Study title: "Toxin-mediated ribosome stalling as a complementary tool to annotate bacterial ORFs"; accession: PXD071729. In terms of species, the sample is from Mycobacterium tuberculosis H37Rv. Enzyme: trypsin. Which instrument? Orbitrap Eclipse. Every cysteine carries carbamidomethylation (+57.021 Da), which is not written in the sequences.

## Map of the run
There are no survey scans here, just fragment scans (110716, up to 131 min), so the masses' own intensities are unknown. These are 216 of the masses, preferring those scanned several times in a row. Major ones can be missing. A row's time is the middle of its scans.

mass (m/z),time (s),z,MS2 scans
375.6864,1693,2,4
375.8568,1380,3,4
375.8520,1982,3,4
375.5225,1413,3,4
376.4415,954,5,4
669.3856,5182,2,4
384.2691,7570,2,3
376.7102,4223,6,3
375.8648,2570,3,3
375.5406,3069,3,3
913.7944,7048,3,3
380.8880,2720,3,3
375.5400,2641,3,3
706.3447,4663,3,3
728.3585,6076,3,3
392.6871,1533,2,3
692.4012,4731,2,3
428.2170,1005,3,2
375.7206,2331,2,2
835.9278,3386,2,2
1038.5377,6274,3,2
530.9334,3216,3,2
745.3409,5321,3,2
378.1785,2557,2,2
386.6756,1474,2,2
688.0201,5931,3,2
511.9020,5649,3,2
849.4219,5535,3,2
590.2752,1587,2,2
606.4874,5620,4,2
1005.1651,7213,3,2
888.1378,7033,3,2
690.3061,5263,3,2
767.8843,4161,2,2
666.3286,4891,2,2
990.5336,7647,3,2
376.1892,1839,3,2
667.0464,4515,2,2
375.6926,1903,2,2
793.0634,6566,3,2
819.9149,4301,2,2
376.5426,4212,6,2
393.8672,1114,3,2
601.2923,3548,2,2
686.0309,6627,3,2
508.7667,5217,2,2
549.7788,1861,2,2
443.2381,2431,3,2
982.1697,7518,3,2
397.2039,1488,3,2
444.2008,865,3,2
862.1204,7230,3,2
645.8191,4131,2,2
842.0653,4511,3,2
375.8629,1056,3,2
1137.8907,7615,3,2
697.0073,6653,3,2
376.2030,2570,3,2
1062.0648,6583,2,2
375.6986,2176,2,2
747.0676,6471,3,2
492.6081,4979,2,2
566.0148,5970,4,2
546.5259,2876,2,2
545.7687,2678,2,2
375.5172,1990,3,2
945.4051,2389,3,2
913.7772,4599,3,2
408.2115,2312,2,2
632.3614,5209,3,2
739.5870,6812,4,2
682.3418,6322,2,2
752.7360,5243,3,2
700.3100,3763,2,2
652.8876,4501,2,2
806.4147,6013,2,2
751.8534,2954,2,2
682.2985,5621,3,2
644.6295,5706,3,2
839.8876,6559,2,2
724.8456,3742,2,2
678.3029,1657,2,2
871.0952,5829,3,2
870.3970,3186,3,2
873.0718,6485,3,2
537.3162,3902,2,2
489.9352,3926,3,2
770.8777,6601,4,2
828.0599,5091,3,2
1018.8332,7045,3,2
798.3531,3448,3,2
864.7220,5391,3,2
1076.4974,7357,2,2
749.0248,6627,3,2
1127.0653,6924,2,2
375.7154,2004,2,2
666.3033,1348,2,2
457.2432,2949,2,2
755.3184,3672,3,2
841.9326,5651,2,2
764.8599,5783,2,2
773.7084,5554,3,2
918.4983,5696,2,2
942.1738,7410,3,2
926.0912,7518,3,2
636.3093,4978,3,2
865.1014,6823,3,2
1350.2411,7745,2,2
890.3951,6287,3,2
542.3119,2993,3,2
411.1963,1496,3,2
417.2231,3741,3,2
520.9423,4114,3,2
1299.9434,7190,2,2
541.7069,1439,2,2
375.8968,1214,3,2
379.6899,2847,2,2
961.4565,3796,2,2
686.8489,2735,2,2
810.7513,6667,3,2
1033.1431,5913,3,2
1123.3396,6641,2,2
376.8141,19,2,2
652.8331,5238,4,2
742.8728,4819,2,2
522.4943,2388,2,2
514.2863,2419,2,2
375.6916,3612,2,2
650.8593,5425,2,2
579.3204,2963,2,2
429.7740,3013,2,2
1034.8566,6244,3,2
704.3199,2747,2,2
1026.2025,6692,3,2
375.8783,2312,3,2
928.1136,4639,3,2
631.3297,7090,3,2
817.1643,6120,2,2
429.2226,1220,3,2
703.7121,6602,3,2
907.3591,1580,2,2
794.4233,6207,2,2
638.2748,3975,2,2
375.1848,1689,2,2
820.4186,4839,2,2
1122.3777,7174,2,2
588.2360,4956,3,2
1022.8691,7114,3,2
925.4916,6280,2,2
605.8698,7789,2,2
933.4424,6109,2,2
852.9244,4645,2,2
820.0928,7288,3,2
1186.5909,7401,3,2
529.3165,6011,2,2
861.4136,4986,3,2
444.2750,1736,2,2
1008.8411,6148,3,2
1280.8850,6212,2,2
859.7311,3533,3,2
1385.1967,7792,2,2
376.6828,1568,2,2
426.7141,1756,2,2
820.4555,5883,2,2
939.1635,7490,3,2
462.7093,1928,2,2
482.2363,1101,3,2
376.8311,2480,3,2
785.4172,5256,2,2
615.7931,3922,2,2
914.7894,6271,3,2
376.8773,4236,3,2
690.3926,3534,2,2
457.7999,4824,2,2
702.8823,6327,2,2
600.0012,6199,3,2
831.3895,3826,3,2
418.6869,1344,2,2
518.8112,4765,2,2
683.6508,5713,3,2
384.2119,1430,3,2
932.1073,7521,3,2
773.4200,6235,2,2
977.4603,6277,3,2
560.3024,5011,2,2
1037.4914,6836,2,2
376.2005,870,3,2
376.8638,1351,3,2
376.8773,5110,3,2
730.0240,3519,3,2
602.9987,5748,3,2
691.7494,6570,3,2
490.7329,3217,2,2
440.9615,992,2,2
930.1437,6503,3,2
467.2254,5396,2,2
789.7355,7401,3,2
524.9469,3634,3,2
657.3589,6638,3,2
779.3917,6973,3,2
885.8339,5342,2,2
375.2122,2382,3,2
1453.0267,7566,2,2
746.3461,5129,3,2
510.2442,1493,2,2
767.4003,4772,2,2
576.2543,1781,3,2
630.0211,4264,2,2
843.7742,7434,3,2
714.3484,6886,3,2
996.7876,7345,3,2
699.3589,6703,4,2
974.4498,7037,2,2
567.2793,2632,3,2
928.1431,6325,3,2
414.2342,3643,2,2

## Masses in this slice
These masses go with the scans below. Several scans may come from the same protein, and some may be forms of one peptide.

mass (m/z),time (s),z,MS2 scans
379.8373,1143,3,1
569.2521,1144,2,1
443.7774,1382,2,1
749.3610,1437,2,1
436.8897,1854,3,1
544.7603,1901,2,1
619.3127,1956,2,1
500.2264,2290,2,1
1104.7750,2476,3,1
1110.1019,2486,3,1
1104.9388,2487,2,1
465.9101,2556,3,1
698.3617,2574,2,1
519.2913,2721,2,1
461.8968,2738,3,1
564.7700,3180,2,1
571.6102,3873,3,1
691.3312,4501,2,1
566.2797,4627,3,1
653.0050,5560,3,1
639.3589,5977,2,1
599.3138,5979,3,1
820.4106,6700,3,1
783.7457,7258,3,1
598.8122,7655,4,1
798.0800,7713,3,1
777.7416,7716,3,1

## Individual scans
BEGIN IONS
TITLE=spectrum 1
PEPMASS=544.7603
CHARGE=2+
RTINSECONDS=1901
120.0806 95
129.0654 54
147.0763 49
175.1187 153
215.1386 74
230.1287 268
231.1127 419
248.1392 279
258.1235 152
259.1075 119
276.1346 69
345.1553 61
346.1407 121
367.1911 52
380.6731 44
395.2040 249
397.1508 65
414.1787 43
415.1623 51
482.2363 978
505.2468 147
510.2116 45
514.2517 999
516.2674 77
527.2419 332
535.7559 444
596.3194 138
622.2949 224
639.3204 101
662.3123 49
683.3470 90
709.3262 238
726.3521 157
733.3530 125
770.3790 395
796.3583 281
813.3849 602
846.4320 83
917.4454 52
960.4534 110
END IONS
Best candidate: QFSSR[+0.9840]SGYR
Reliability: 90%
Labelled peaks: y4 = 482.2363; y7 = 813.3849; parent-18^2 = 535.7559; y7-17 = 796.3583; a2 = 248.1392; y3 = 395.2040; y6-17 = 709.3262; y5-17 = 622.2949; y6 = 726.3521; y1 = 175.1187; b2-18 = 258.1235; b3-17 = 346.1407; b2-17 = 259.1075; y8 = 960.4534; y5 = 639.3204; imm F = 120.0806; b2 = 276.1346; b3-18 = 345.1553

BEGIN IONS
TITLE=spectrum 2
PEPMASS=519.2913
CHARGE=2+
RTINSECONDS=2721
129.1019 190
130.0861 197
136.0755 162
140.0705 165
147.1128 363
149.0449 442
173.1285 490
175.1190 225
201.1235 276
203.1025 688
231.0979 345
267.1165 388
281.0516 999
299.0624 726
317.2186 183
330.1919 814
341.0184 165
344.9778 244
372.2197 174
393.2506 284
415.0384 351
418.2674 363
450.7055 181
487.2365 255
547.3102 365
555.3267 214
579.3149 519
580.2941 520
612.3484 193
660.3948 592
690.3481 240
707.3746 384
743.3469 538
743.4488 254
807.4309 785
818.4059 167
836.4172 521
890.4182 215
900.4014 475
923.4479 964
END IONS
Best candidate: LSGPAGPPSVR
Reliability: 80%
Labelled peaks: a2 = 173.1285; b2 = 201.1235; y1 = 175.1190; y5 = 555.3267; y6 = 612.3484
Likely co-fragmented peptide: TEM[+15.9949]LETGLK, 2+, precursor 519.26. Ions: y1 = 147.1128; b2 = 231.0979; y3 = 317.2186; y4 = 418.2674; y5 = 547.3102; y6 = 660.3948; y7 = 807.4309

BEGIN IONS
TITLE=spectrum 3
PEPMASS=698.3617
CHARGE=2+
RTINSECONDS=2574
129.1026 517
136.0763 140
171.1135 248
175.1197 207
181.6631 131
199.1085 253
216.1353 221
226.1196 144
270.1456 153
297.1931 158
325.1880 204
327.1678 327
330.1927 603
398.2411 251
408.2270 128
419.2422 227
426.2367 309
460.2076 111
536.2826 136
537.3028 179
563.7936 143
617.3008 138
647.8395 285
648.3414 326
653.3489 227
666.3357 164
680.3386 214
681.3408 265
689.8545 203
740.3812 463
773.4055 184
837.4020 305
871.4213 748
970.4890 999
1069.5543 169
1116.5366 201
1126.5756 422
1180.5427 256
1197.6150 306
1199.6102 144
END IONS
Best candidate: TPAGVVMSHQNVR
Reliability: 99%
Labelled peaks: y8 = 970.4890; y7 = 871.4213; y6 = 740.3812; y10 = 1126.5756; b4 = 327.1678; y12^2 M+1 = 648.3414; b5 = 426.2367; y11 = 1197.6150; y12^2 = 647.8395; b2 = 199.1085; a5 = 398.2411; a2 = 171.1135; y5 = 653.3489; y1 = 175.1197; internal PAGV = 325.1880; parent-17^2 = 689.8545; y9 = 1069.5543; b3 = 270.1456; internal PAG = 226.1196; y10^2 = 563.7936; b5-18 = 408.2270

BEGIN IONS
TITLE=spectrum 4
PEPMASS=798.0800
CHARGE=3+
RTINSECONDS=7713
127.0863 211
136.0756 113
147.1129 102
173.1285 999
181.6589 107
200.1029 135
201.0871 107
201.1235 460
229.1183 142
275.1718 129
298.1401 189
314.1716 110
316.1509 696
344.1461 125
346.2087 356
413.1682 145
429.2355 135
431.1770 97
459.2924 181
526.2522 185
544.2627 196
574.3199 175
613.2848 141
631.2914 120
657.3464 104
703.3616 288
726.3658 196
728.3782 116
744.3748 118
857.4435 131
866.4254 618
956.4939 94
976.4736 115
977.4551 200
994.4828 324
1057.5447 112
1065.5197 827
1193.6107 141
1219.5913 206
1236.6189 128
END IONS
Best candidate: SLDLDSIIAEVK[+43.0058]AQYEDIAQK
Reliability: 90%
Labelled peaks: a2 = 173.1285; y9 = 1065.5197; b3 = 316.1509; y7 = 866.4254; b2 = 201.1235; y3 = 346.2087; y8 = 994.4828; y6 = 703.3616; y10-17 = 1219.5913; y8-17 = 977.4551; b5 = 544.2627; b7-18 = 726.3658; b3-18 = 298.1401; b5-18 = 526.2522; y4 = 459.2924; y5 = 574.3199; internal LD = 229.1183; b6-18 = 613.2848; internal AQ = 200.1029; b4 = 429.2355; y2 = 275.1718; y10 = 1236.6189; internal DLD = 344.1461; b6 = 631.2914; b7 = 744.3748; y8-18 = 976.4736; imm Y = 136.0756; b10 = 1057.5447; internal IAE = 314.1716; internal AE = 201.0871; y1 = 147.1129; internal DLDS = 431.1770

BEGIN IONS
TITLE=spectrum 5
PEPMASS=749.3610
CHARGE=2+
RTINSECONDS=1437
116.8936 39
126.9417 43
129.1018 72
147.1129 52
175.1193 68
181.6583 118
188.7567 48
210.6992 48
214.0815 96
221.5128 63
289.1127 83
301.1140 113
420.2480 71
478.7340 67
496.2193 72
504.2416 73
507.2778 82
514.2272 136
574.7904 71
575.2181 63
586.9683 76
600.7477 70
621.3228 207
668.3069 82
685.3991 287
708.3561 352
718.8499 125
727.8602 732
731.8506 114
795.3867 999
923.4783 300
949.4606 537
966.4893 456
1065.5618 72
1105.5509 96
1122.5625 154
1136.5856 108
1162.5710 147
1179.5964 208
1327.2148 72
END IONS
Best candidate: GSSSGGVK[+43.0058]SSGGSSSVK
Reliability: 90%
Labelled peaks: y9 = 795.3867; y10-17 = 949.4606; y10 = 966.4893; y8 = 708.3561; y13 = 1179.5964; y7 = 621.3228; y12 = 1122.5625; y13-17 = 1162.5710; b7-18 = 514.2272; b4-18 = 301.1140; y12-17 = 1105.5509; b3-18 = 214.0815; internal SSGG = 289.1127; y5 = 507.2778; y1-18 = 129.1018; b12^2 = 496.2193; y11 = 1065.5618; y4 = 420.2480; y1 = 147.1129

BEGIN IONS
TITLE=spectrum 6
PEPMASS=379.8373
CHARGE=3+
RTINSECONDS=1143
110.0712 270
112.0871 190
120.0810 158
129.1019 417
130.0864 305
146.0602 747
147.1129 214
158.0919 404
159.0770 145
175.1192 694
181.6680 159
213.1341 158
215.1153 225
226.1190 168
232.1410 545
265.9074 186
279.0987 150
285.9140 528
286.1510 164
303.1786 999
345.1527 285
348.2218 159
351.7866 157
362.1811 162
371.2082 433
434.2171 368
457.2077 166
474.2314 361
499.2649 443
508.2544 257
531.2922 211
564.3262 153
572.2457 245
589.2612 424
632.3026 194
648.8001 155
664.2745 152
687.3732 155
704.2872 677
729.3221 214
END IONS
Best candidate: RTTDDDMAGR
Reliability: 99%
Labelled peaks: y3 = 303.1786; y1 = 175.1192; b6 = 704.2872; y2 = 232.1410; b5 = 589.2612; y1-17 = 158.0919; y4 = 434.2171; b4 = 474.2314; y2-17 = 215.1153; imm R-17 = 112.0871; b4-17 = 457.2077; y3-17 = 286.1510; y6 = 664.2745

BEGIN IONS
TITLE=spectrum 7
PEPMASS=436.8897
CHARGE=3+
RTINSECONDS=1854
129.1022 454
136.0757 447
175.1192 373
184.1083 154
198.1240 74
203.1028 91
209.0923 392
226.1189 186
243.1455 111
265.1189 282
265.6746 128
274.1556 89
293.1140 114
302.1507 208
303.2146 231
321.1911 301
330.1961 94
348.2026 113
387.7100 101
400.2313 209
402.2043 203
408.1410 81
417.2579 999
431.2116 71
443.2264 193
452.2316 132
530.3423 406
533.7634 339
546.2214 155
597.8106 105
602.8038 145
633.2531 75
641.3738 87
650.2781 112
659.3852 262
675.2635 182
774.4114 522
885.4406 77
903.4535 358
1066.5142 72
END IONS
Best candidate: NKYEDEINKR
Reliability: 99%
Labelled peaks: y3 = 417.2579; y6 = 774.4114; imm Y = 136.0757; y4 = 530.3423; y1 = 175.1192; y7 = 903.4535; y8^2 = 533.7634; y5-18^2 = 321.1911; internal YE-28 = 265.1189; y5 = 659.3852; y2 = 303.2146; y3-17 = 400.2313; y7-18^2 = 443.2264; b2-17 = 226.1189; y7^2 = 452.2316; y4^2 = 265.6746; internal YE = 293.1140; b5 = 650.2781; b2 = 243.1455; y9^2 = 597.8106; y6^2 = 387.7100; y5^2 = 330.1961; y5-18 = 641.3738; internal YED = 408.1410; y7-18 = 885.4406; b5-17 = 633.2531; y8 = 1066.5142; parent-17^3 = 431.2116

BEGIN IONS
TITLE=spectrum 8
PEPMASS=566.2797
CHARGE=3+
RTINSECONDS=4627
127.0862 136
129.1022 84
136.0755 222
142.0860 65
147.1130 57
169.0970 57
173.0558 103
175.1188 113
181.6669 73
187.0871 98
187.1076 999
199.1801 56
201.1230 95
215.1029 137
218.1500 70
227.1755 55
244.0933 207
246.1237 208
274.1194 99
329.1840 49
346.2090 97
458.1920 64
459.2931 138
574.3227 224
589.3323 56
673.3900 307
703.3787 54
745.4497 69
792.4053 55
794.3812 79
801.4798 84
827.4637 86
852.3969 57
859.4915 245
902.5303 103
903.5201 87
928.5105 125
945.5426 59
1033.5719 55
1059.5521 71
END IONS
Best candidate: unknown

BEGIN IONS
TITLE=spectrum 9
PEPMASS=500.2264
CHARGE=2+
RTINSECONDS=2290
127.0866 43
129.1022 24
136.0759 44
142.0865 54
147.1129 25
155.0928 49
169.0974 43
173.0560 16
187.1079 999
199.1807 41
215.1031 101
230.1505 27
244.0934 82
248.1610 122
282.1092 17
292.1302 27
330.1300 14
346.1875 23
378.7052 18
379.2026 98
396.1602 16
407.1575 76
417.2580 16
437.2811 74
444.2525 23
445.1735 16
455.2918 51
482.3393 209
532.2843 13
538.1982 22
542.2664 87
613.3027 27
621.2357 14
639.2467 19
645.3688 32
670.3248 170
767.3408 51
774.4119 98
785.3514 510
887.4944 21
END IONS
Best candidate: DVDGAYMTK
Reliability: 99%
Labelled peaks: a2 = 187.1079; y7 = 785.3514; y6 = 670.3248; y2 = 248.1610; b2 = 215.1031; y3 = 379.2026; y4 = 542.2664; internal DGA = 244.0934; internal DGAY = 407.1575; y7-18 = 767.3408; imm Y = 136.0759; y5 = 613.3027; internal GAY = 292.1302; y2-18 = 230.1505; y1 = 147.1129; y1-18 = 129.1022; internal DG = 173.0560; internal YMT = 396.1602; b3 = 330.1300

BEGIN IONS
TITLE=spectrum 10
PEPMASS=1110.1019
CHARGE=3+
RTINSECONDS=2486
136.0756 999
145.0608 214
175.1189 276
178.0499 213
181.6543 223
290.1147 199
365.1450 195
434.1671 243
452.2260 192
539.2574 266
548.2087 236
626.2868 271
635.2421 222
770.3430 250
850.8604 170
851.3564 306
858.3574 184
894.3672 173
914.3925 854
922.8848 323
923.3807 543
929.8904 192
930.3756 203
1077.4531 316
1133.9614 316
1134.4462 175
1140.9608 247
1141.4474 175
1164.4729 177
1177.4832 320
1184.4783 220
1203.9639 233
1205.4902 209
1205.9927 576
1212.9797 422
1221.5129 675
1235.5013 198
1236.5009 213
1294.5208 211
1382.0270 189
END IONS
Best candidate: not identified

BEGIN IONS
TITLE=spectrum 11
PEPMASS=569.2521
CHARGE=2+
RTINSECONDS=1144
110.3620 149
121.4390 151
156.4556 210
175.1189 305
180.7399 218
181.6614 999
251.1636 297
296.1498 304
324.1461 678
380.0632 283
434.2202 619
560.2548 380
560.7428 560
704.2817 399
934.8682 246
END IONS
Same neutral mass as scan 6, at another charge and at about the same time. Recurring here: scan 6's b6, y1 and y4.
Best candidate: RTTDDDMAGR
Reliability: 60%
Labelled peaks: y4 = 434.2202; parent-17^2 = 560.7428; b6 = 704.2817; parent-18^2 = 560.2548; y1 = 175.1189

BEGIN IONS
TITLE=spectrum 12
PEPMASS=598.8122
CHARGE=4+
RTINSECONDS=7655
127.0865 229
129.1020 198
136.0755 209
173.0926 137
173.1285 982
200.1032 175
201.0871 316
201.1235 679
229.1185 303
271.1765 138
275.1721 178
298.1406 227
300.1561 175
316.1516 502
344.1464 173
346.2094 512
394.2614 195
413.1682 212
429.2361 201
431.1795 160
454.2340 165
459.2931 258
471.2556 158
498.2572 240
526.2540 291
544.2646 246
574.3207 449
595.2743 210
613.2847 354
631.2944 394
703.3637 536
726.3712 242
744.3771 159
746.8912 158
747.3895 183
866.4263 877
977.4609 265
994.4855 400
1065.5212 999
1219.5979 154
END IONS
Best candidate: no reliable match

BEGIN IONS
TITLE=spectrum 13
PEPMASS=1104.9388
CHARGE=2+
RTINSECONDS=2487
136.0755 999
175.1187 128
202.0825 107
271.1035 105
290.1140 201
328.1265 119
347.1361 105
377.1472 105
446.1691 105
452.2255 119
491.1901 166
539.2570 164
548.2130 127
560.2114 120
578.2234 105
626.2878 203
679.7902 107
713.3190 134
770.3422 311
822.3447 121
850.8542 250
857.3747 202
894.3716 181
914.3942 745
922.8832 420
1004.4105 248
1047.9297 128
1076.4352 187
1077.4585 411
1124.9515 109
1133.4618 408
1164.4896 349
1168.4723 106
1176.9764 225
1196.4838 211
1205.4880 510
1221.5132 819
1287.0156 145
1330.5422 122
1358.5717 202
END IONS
Best candidate: GGSYGSGGGGGGHGSYGSGSSSGGYR
Reliability: 90%
Labelled peaks: imm Y = 136.0755; y13 = 1221.5132; y10 = 914.3942; y22^2 = 922.8832; y11 = 1077.4585; y12 = 1164.4896; y8 = 770.3422; y20^2 = 850.8542; y23^2 = 1004.4105; y6 = 626.2878; y9 = 857.3747; y14 = 1358.5717; y25^2 = 1076.4352; y21^2 = 894.3716; b6-18 = 491.1901; y5 = 539.2570; y7 = 713.3190; y24^2 = 1047.9297; y1 = 175.1187; b7-18 = 548.2130; y19^2 = 822.3447; y4 = 452.2255; y14^2 = 679.7902; b3 = 202.0825; b4-18 = 347.1361

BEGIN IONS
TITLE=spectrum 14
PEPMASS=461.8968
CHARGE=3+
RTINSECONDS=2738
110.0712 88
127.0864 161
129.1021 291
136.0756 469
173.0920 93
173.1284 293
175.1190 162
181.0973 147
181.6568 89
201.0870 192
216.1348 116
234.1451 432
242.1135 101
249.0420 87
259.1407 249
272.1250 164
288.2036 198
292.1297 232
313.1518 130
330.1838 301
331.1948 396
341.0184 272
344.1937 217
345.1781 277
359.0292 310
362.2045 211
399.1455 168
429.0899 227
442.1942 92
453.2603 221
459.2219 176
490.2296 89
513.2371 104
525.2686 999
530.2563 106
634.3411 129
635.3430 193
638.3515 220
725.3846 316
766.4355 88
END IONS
Best candidate: SK[+43.0058]AEAESLYQSK
Reliability: 80%
Close rivals: [+43.0058]-SKAEAESLYQSK [10%]
Labelled peaks, assuming the first: y4 = 525.2686; imm Y = 136.0756; y2 = 234.1451; y6 = 725.3846; y1-18 = 129.1021; y3-17 = 345.1781; b2 = 259.1407; internal YQ = 292.1297; y5 = 638.3515; y3-18 = 344.1937; y3 = 362.2045; internal AE = 201.0870; b4 = 459.2219; internal AEA = 272.1250; b3-17 = 313.1518; y2-18 = 216.1348; b5 = 530.2563; b5-17 = 513.2371; b2-17 = 242.1135; y3-17^2 = 173.0920; b4-17 = 442.1942

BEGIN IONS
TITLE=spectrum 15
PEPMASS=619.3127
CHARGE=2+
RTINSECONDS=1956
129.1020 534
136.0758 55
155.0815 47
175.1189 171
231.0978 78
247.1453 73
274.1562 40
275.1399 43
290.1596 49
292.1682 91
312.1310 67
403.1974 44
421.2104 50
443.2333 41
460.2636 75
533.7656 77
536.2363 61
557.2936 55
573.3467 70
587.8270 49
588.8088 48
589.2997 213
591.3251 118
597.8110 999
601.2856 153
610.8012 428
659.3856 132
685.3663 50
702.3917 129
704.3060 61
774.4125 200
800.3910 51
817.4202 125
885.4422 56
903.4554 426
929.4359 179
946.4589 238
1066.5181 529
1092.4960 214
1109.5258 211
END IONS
Best candidate: KYEDEINK[+43.0058]R
Reliability: 85%
Labelled peaks: parent-17^2 = 610.8012; y7 = 946.4589; y8-17 = 1092.4960; y8 = 1109.5258; y7-17 = 929.4359; y1 = 175.1189; y5 = 702.3917; y6 = 817.4202; b2 = 292.1682; y3 = 460.2636; y4 = 573.3467; b4 = 536.2363; imm Y = 136.0758; y6-17 = 800.3910; y5-17 = 685.3663; b3 = 421.2104; b3-18 = 403.1974; b2-17 = 275.1399; y3-17 = 443.2333; b2-18 = 274.1562

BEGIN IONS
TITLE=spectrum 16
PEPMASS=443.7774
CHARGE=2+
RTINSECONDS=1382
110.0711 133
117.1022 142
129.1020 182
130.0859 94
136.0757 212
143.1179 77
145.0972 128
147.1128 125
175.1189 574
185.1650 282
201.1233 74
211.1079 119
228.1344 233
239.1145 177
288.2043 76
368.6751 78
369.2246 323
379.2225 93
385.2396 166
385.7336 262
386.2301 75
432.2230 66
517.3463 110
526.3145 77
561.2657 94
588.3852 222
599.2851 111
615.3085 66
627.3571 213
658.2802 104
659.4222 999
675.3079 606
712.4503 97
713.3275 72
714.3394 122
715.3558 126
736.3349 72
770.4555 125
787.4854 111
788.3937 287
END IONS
Best candidate: VQAATIKR
Reliability: 99%
Labelled peaks: y6 = 659.4222; y1 = 175.1189; y7-17^2 = 385.7336; b2 = 228.1344; y5 = 588.3852; y7-18^2 = 385.2396; y7-17 = 770.4555; b2-17 = 211.1079; y7 = 787.4854; y4 = 517.3463
Likely co-fragmented peptide: VLNEEQR, 2+, precursor 444.23. Ions: y3 = 432.2230; y4 = 561.2657; y5 = 675.3079; y6 = 788.3937

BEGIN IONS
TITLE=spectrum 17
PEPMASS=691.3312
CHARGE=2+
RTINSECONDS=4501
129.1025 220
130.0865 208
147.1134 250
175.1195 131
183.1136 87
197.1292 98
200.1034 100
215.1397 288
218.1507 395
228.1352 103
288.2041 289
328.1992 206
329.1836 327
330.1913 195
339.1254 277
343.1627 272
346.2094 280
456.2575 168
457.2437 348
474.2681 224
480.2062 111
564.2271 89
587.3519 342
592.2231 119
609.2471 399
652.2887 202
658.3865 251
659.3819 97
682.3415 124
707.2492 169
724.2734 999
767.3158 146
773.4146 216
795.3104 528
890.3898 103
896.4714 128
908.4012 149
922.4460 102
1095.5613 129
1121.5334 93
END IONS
Best candidate: LNDLEDALQQAK with an aluminium ion in place of three protons (+23.958 Da); the site is not settled
Reliability: 90%
Labelled peaks: b6 = 724.2734; b7 = 795.3104; b5 = 609.2471; y2 = 218.1507; y4-17 = 457.2437; y5 = 587.3519; y3-17 = 329.1836; y3 = 346.2094; a3 = 339.1254; y6 = 658.3865; y1 = 147.1134; y4 = 474.2681; y1-18 = 129.1025; y7 = 773.4146; y1-17 = 130.0865; y3-18 = 328.1992; b6-17 = 707.2492; y4-18 = 456.2575; b8 = 908.4012; a7 = 767.3158; b5-17 = 592.2231; b4 = 480.2062; b8-18 = 890.3898; b2 = 228.1352; internal QA = 200.1034

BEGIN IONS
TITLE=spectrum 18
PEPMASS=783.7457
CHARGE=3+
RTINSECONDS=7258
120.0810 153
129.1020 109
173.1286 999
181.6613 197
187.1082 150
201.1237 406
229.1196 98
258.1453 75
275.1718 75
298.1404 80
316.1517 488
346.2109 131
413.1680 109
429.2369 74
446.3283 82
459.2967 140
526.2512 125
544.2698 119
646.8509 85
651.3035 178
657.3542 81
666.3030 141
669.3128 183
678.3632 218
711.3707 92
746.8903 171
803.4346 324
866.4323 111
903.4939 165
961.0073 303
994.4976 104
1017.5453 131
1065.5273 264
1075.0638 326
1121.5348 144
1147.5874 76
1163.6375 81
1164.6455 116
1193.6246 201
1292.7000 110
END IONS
Compared with scan 4, the neutral mass is about 43.00 Da lighter. Recurring here: that scan's b4, b5, y2, y3, y4, y7, y8 and y9. Moved by the same mass: scan 4's y10 to 1193.6246.
Best candidate: SLDLDSIIAEVKAQYEDIAQK
Reliability: 99%
Labelled peaks: a2 = 173.1286; b3 = 316.1517; b2 = 201.1237; y19^2 = 1075.0638; y14^2 = 803.4346; y17^2 = 961.0073; y9 = 1065.5273; y10 = 1193.6246; y13^2 = 746.8903; y16^2 = 903.4939; y4 = 459.2967; y18^2 = 1017.5453; y3 = 346.2109; b5-18 = 526.2512; b5 = 544.2698; y7 = 866.4323; y11 = 1292.7000; y1-18 = 129.1020; y8 = 994.4976; internal LD = 229.1196; y12^2 = 711.3707; y11^2 = 646.8509; b3-18 = 298.1404; y2 = 275.1718; y2-17 = 258.1453; b4 = 429.2369

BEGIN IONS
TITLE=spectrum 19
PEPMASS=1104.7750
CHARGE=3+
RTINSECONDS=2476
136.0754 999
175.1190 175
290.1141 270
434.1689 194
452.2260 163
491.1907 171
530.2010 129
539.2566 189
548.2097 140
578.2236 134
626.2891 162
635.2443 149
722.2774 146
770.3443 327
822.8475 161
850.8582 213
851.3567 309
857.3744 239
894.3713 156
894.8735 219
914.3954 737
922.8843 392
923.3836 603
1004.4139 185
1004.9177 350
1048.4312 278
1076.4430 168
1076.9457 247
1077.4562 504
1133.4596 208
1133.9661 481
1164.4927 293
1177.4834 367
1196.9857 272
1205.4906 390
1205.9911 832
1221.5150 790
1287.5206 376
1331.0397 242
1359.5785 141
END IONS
Against scan 13, this peptide measures about 1103.44 Da heavier. Shared peaks include that scan's y11, y12, y13, y20^2, y21^2, y22^2, y23^2 and y25^2.
Best candidate: GSYGSGGSSYGSGGGSYGSGGGGGGHGSYGSGSSSGGYR
Reliability: 90%
Labelled peaks: imm Y = 136.0754; y29^2 M+1 = 1205.9911; y13 = 1221.5150; y10 = 914.3954; y22^2 M+1 = 923.3836; y11 = 1077.4562; y27^2 M+1 = 1133.9661; y22^2 = 922.8843; y29^2 = 1205.4906; y23^2 M+1 = 1004.9177; y8 = 770.3443; y20^2 M+1 = 851.3567; y12 = 1164.4927; y29-17^2 = 1196.9857; b3-18 = 290.1141; y25^2 M+1 = 1076.9457; y9 = 857.3744; y21^2 M+1 = 894.8735; y20^2 = 850.8582; y27^2 = 1133.4596; b5-18 = 434.1689; y5 = 539.2566; y23^2 = 1004.4139; y1 = 175.1190; b6-18 = 491.1907; y25^2 = 1076.4430; y4 = 452.2260; y6 = 626.2891; y21^2 = 894.3713; b8-18 = 635.2443; b9-18 = 722.2774; b7-18 = 548.2097

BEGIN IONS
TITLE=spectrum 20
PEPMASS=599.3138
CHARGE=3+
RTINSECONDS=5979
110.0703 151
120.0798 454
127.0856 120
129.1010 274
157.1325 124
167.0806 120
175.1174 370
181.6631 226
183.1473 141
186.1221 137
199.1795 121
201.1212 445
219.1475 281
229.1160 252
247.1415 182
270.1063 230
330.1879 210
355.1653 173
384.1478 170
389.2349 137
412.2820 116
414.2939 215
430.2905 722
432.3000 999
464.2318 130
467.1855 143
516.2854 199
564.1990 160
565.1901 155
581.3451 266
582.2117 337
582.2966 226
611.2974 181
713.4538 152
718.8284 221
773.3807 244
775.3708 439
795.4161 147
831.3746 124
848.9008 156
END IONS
Best candidate: HPLPAEQVEAIFTTDK
Reliability: 90%
Labelled peaks: imm F = 120.0798; y1-18 = 129.1010; b7 = 773.3807; b3-18 = 330.1879; b5 = 516.2854; y5 = 611.2974; imm H = 110.0703; y7 = 795.4161; y4 = 464.2318

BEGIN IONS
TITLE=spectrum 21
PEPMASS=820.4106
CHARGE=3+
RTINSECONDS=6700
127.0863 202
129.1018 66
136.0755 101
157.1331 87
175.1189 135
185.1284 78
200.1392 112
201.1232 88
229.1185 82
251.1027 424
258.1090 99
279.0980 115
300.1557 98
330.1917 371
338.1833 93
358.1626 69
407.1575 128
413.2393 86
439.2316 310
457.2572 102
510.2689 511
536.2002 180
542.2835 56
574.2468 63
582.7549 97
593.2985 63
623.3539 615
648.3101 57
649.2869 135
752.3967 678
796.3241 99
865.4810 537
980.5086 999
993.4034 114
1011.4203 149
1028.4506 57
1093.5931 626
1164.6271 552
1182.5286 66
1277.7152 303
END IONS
Best candidate: DYQELM[+15.9949]NTK[+43.0058]LALDLEIATYR
Reliability: 90%
Labelled peaks: y8 = 980.5086; y6 = 752.3967; y9 = 1093.5931; y5 = 623.3539; y10 = 1164.6271; y7 = 865.4810; y4 = 510.2689; a2 = 251.1027; y3 = 439.2316; y11 = 1277.7152; b4 = 536.2002; b8 = 1011.4203; y1 = 175.1189; b5 = 649.2869; b3 = 407.1575; b2 = 279.0980; b8-18 = 993.4034; imm Y = 136.0755; internal QE = 258.1090; b6 = 796.3241; internal ALD = 300.1557; b9-18^2 = 582.7549; y2 = 338.1833; internal LD-28 = 201.1232; internal LA-28 = 157.1331; internal LALD = 413.2393; internal LD = 229.1185; internal LA = 185.1284; internal DLE = 358.1626

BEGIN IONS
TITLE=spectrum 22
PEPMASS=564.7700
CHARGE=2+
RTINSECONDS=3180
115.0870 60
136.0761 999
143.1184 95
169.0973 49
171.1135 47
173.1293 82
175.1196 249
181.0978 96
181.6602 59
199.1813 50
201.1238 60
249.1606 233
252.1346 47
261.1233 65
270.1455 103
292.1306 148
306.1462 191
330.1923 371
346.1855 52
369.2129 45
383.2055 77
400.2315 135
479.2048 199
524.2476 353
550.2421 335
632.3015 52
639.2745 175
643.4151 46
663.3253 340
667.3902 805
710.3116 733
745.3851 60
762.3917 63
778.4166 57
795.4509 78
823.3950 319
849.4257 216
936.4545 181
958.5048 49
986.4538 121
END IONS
Best candidate: AAYIADYADR
Reliability: 99%
Labelled peaks: imm Y = 136.0761; y6 = 710.3116; y4 = 524.2476; y7 = 823.3950; y1 = 175.1196; b3 = 306.1462; y5 = 639.2745; y8 = 986.4538; a2 = 115.0870

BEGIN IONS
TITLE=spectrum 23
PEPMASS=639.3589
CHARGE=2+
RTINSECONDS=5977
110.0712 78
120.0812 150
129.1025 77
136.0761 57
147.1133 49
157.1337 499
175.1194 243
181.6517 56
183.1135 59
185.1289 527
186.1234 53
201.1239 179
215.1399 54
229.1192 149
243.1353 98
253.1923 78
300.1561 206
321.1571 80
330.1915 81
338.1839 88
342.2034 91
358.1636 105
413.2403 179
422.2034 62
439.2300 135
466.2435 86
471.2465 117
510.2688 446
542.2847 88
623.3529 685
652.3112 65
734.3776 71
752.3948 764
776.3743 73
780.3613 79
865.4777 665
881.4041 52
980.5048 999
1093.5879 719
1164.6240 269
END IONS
Best candidate: LALDLEIATYR
Reliability: 50%
Close rivals: LALDIEIATYR [50%]
Labelled peaks, assuming the first: y8 = 980.5048; y6 = 752.3948; y9 = 1093.5879; y5 = 623.3529; y7 = 865.4777; b2 = 185.1289; a2 = 157.1337; y4 = 510.2688; y10 = 1164.6240; y1 = 175.1194; internal ALD = 300.1561; b4 = 413.2403; internal LD-28 = 201.1239; internal LD = 229.1192; y3 = 439.2300; internal LDLE = 471.2465; internal DLE = 358.1636; internal LE = 243.1353; internal LDL = 342.2034; y2 = 338.1839; y2-17 = 321.1571; y6-18 = 734.3776; y3-17 = 422.2034; imm Y = 136.0761; internal LE-28 = 215.1399

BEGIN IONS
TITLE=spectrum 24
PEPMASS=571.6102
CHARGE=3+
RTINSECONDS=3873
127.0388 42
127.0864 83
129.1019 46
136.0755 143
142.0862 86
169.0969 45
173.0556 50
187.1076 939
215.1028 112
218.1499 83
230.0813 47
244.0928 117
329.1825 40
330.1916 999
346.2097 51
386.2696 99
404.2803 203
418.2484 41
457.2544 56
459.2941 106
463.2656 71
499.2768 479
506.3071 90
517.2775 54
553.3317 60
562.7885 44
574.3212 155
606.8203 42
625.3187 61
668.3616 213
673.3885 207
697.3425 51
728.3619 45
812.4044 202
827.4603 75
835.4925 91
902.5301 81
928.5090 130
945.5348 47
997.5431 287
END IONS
Best candidate: DVDGAYM[+15.9949]TK[+43.0058]VDLQAK
Reliability: 50%
Close rivals: [+43.0058]-DVDGAYM[+15.9949]TKVDLQAK [30%]
Labelled peaks, assuming the first: a2 = 187.1076; y6 = 673.3885; y5 = 574.3212; imm Y = 136.0755; y8-17 = 928.5090; internal DGA = 244.0928; b2 = 215.1028; y4 = 459.2941; y2 = 218.1499; y7-17 = 827.4603; y3 = 346.2097; y8 = 945.5348; y1-18 = 129.1019; y3-17 = 329.1825

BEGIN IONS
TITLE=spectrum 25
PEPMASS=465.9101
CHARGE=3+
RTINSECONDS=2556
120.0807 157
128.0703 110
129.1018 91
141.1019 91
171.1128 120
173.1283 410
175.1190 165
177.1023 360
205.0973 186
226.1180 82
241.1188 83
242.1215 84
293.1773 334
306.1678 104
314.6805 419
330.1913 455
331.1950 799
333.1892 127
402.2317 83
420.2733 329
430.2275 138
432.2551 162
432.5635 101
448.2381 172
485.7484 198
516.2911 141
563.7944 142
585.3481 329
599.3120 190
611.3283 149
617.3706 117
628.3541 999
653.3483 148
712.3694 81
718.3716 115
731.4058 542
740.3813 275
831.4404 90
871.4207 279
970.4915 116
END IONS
Same neutral mass as scan 3, at another charge and at about the same time. Recurring here: scan 3's y1, y5, y6, y7, y8 and y10^2.
Best candidate: TPAGVVMSHQNVR
Reliability: 99%
Labelled peaks: y7 = 871.4207; y6 = 740.3813; y8^2 = 485.7484; y11^2 = 599.3120; y1 = 175.1190; y5 = 653.3483; y10^2 = 563.7944; y4 = 516.2911; a2 = 171.1128; y8 = 970.4915

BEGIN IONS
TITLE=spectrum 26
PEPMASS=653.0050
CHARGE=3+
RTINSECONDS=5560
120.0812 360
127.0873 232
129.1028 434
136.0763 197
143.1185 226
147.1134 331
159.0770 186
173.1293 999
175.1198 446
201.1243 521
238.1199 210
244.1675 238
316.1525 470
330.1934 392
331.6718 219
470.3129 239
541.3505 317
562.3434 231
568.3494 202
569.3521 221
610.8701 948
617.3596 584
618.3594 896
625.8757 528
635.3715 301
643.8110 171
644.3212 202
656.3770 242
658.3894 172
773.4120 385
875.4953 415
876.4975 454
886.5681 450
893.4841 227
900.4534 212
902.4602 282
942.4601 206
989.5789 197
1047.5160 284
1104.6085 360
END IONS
Best candidate: DAK[+43.0058]NKLNDLEDALQQAK
Reliability: 25%
Close rivals: DAKNK[+43.0058]LNDLEDALQQAK [10%]
Labelled peaks, assuming the first: y2-17 = 201.1243; y1-18 = 129.1028; y7 = 773.4120; y1 = 147.1134; y8 = 902.4602; b8 = 942.4601; a2 = 159.0770; y6 = 658.3894

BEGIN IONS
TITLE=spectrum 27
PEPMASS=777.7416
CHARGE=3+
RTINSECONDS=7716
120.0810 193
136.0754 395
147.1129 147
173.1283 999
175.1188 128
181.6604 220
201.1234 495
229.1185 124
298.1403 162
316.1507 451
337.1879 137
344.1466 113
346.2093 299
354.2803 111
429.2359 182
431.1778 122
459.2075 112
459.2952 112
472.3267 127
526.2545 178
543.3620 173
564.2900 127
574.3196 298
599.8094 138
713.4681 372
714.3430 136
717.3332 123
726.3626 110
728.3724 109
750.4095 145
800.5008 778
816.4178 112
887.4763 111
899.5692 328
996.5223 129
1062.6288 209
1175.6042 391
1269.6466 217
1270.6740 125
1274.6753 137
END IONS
Best candidate: SLDLDSIIAEVKAQYE[-18.0106]DIAQK
Reliability: 35%
Labelled peaks: a2 = 173.1283; b2 = 201.1234; b3 = 316.1507; imm Y = 136.0754; y10 = 1175.6042; y3 = 346.2093; y5 = 574.3196; b4 = 429.2359; b5-18 = 526.2545; b3-18 = 298.1403; y1 = 147.1129; y11 = 1274.6753; internal LD = 229.1185; internal DLDS = 431.1778; internal DLD = 344.1466; y4 = 459.2952; b7-18 = 726.3626

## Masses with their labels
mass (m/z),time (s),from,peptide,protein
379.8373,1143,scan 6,RTTDDDMAGR,fadD28
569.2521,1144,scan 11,RTTDDDMAGR (uncertain),"fadD28, if the peptide is right"
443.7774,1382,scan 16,VQAATIKR,fadD28
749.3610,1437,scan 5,GSSSGGVK[+43.0058]SSGGSSSVK,"KRT1 of Homo sapiens (or a close relative), a contaminant"
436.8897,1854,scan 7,NKYEDEINKR,"KRT1 of Homo sapiens (or a close relative), a contaminant"
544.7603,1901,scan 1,QFSSR[+0.9840]SGYR,"KRT1 of Homo sapiens (or a close relative), a contaminant"
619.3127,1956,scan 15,KYEDEINK[+43.0058]R,"KRT1 of Homo sapiens (or a close relative), a contaminant"
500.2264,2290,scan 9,DVDGAYMTK,"KRT1 of Homo sapiens (or a close relative), a contaminant"
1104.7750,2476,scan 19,GSYGSGGSSYGSGGGSYGSGGGGGGHGSYGSGSSSGGYR,"KRT1 of Homo sapiens (or a close relative), a contaminant"
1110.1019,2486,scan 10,unlabelled,-
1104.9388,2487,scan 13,GGSYGSGGGGGGHGSYGSGSSSGGYR,"KRT1 of Homo sapiens (or a close relative), a contaminant"
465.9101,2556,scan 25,TPAGVVMSHQNVR,fadD28
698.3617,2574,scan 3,TPAGVVMSHQNVR,fadD28
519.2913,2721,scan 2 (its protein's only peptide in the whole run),LSGPAGPPSVR (uncertain),"cysT, if the peptide is right (rests on one peptide)"
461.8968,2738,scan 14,SK[+43.0058]AEAESLYQSK (site uncertain),"KRT1 of Homo sapiens (or a close relative), a contaminant"
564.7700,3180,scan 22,AAYIADYADR,Rv3818
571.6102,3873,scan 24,DVDGAYM[+15.9949]TK[+43.0058]VDLQAK (uncertain),"KRT1 of Homo sapiens (or a close relative), a contaminant, if the peptide is right"
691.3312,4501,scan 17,"LNDLEDALQQAK, carrying an aluminium ion in place of three protons (+23.958 Da) at an undetermined site","KRT1 of Homo sapiens (or a close relative), a contaminant"
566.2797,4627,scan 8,unlabelled,-
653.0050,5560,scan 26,DAK[+43.0058]NKLNDLEDALQQAK (only a guess),"KRT1 of Homo sapiens (or a close relative), a contaminant, if the peptide is right"
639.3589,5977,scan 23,LALDLEIATYR (I or L uncertain),"KRT1 of Homo sapiens (or a close relative), a contaminant"
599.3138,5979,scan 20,HPLPAEQVEAIFTTDK,Rv3818
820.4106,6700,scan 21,DYQELM[+15.9949]NTK[+43.0058]LALDLEIATYR,"KRT1 of Homo sapiens (or a close relative), a contaminant"
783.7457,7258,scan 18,SLDLDSIIAEVKAQYEDIAQK,"KRT1 of Homo sapiens (or a close relative), a contaminant"
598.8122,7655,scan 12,unlabelled,-
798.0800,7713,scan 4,SLDLDSIIAEVK[+43.0058]AQYEDIAQK,"KRT1 of Homo sapiens (or a close relative), a contaminant"
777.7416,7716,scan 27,SLDLDSIIAEVKAQYE[-18.0106]DIAQK (only a guess),"KRT1 of Homo sapiens (or a close relative), a contaminant, if the peptide is right"

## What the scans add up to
- Scans 1, 4, 5, 7, 9, 13, 14, 15, 17, 18, 19, 21 and 23: 12 peptides of Keratin, type II cytoskeletal 1 (KRT1, P04264, Homo sapiens), a common contaminant. These scans cover residues 4-12, 268-277, 290-298, 344-376, 444-455, 464-483, 550-588 and 617-633 of its 644 residues. Scans 24, 26 and 27 may belong here too.
- Scans 3, 6, 16 and 25: 3 peptides of Long-chain-fatty-acid--AMP ligase FadD28 (fadD28, P9WQ59). These scans cover residues 177-189, 279-288 and 303-310 of its 580 residues. Scan 11 may belong here too.
- Scans 20 and 22: 2 peptides of Putative Rieske 2Fe-2S iron-sulfur protein Rv3818 (Rv3818, P9WH21). These scans cover residues 287-312 of its 516 residues.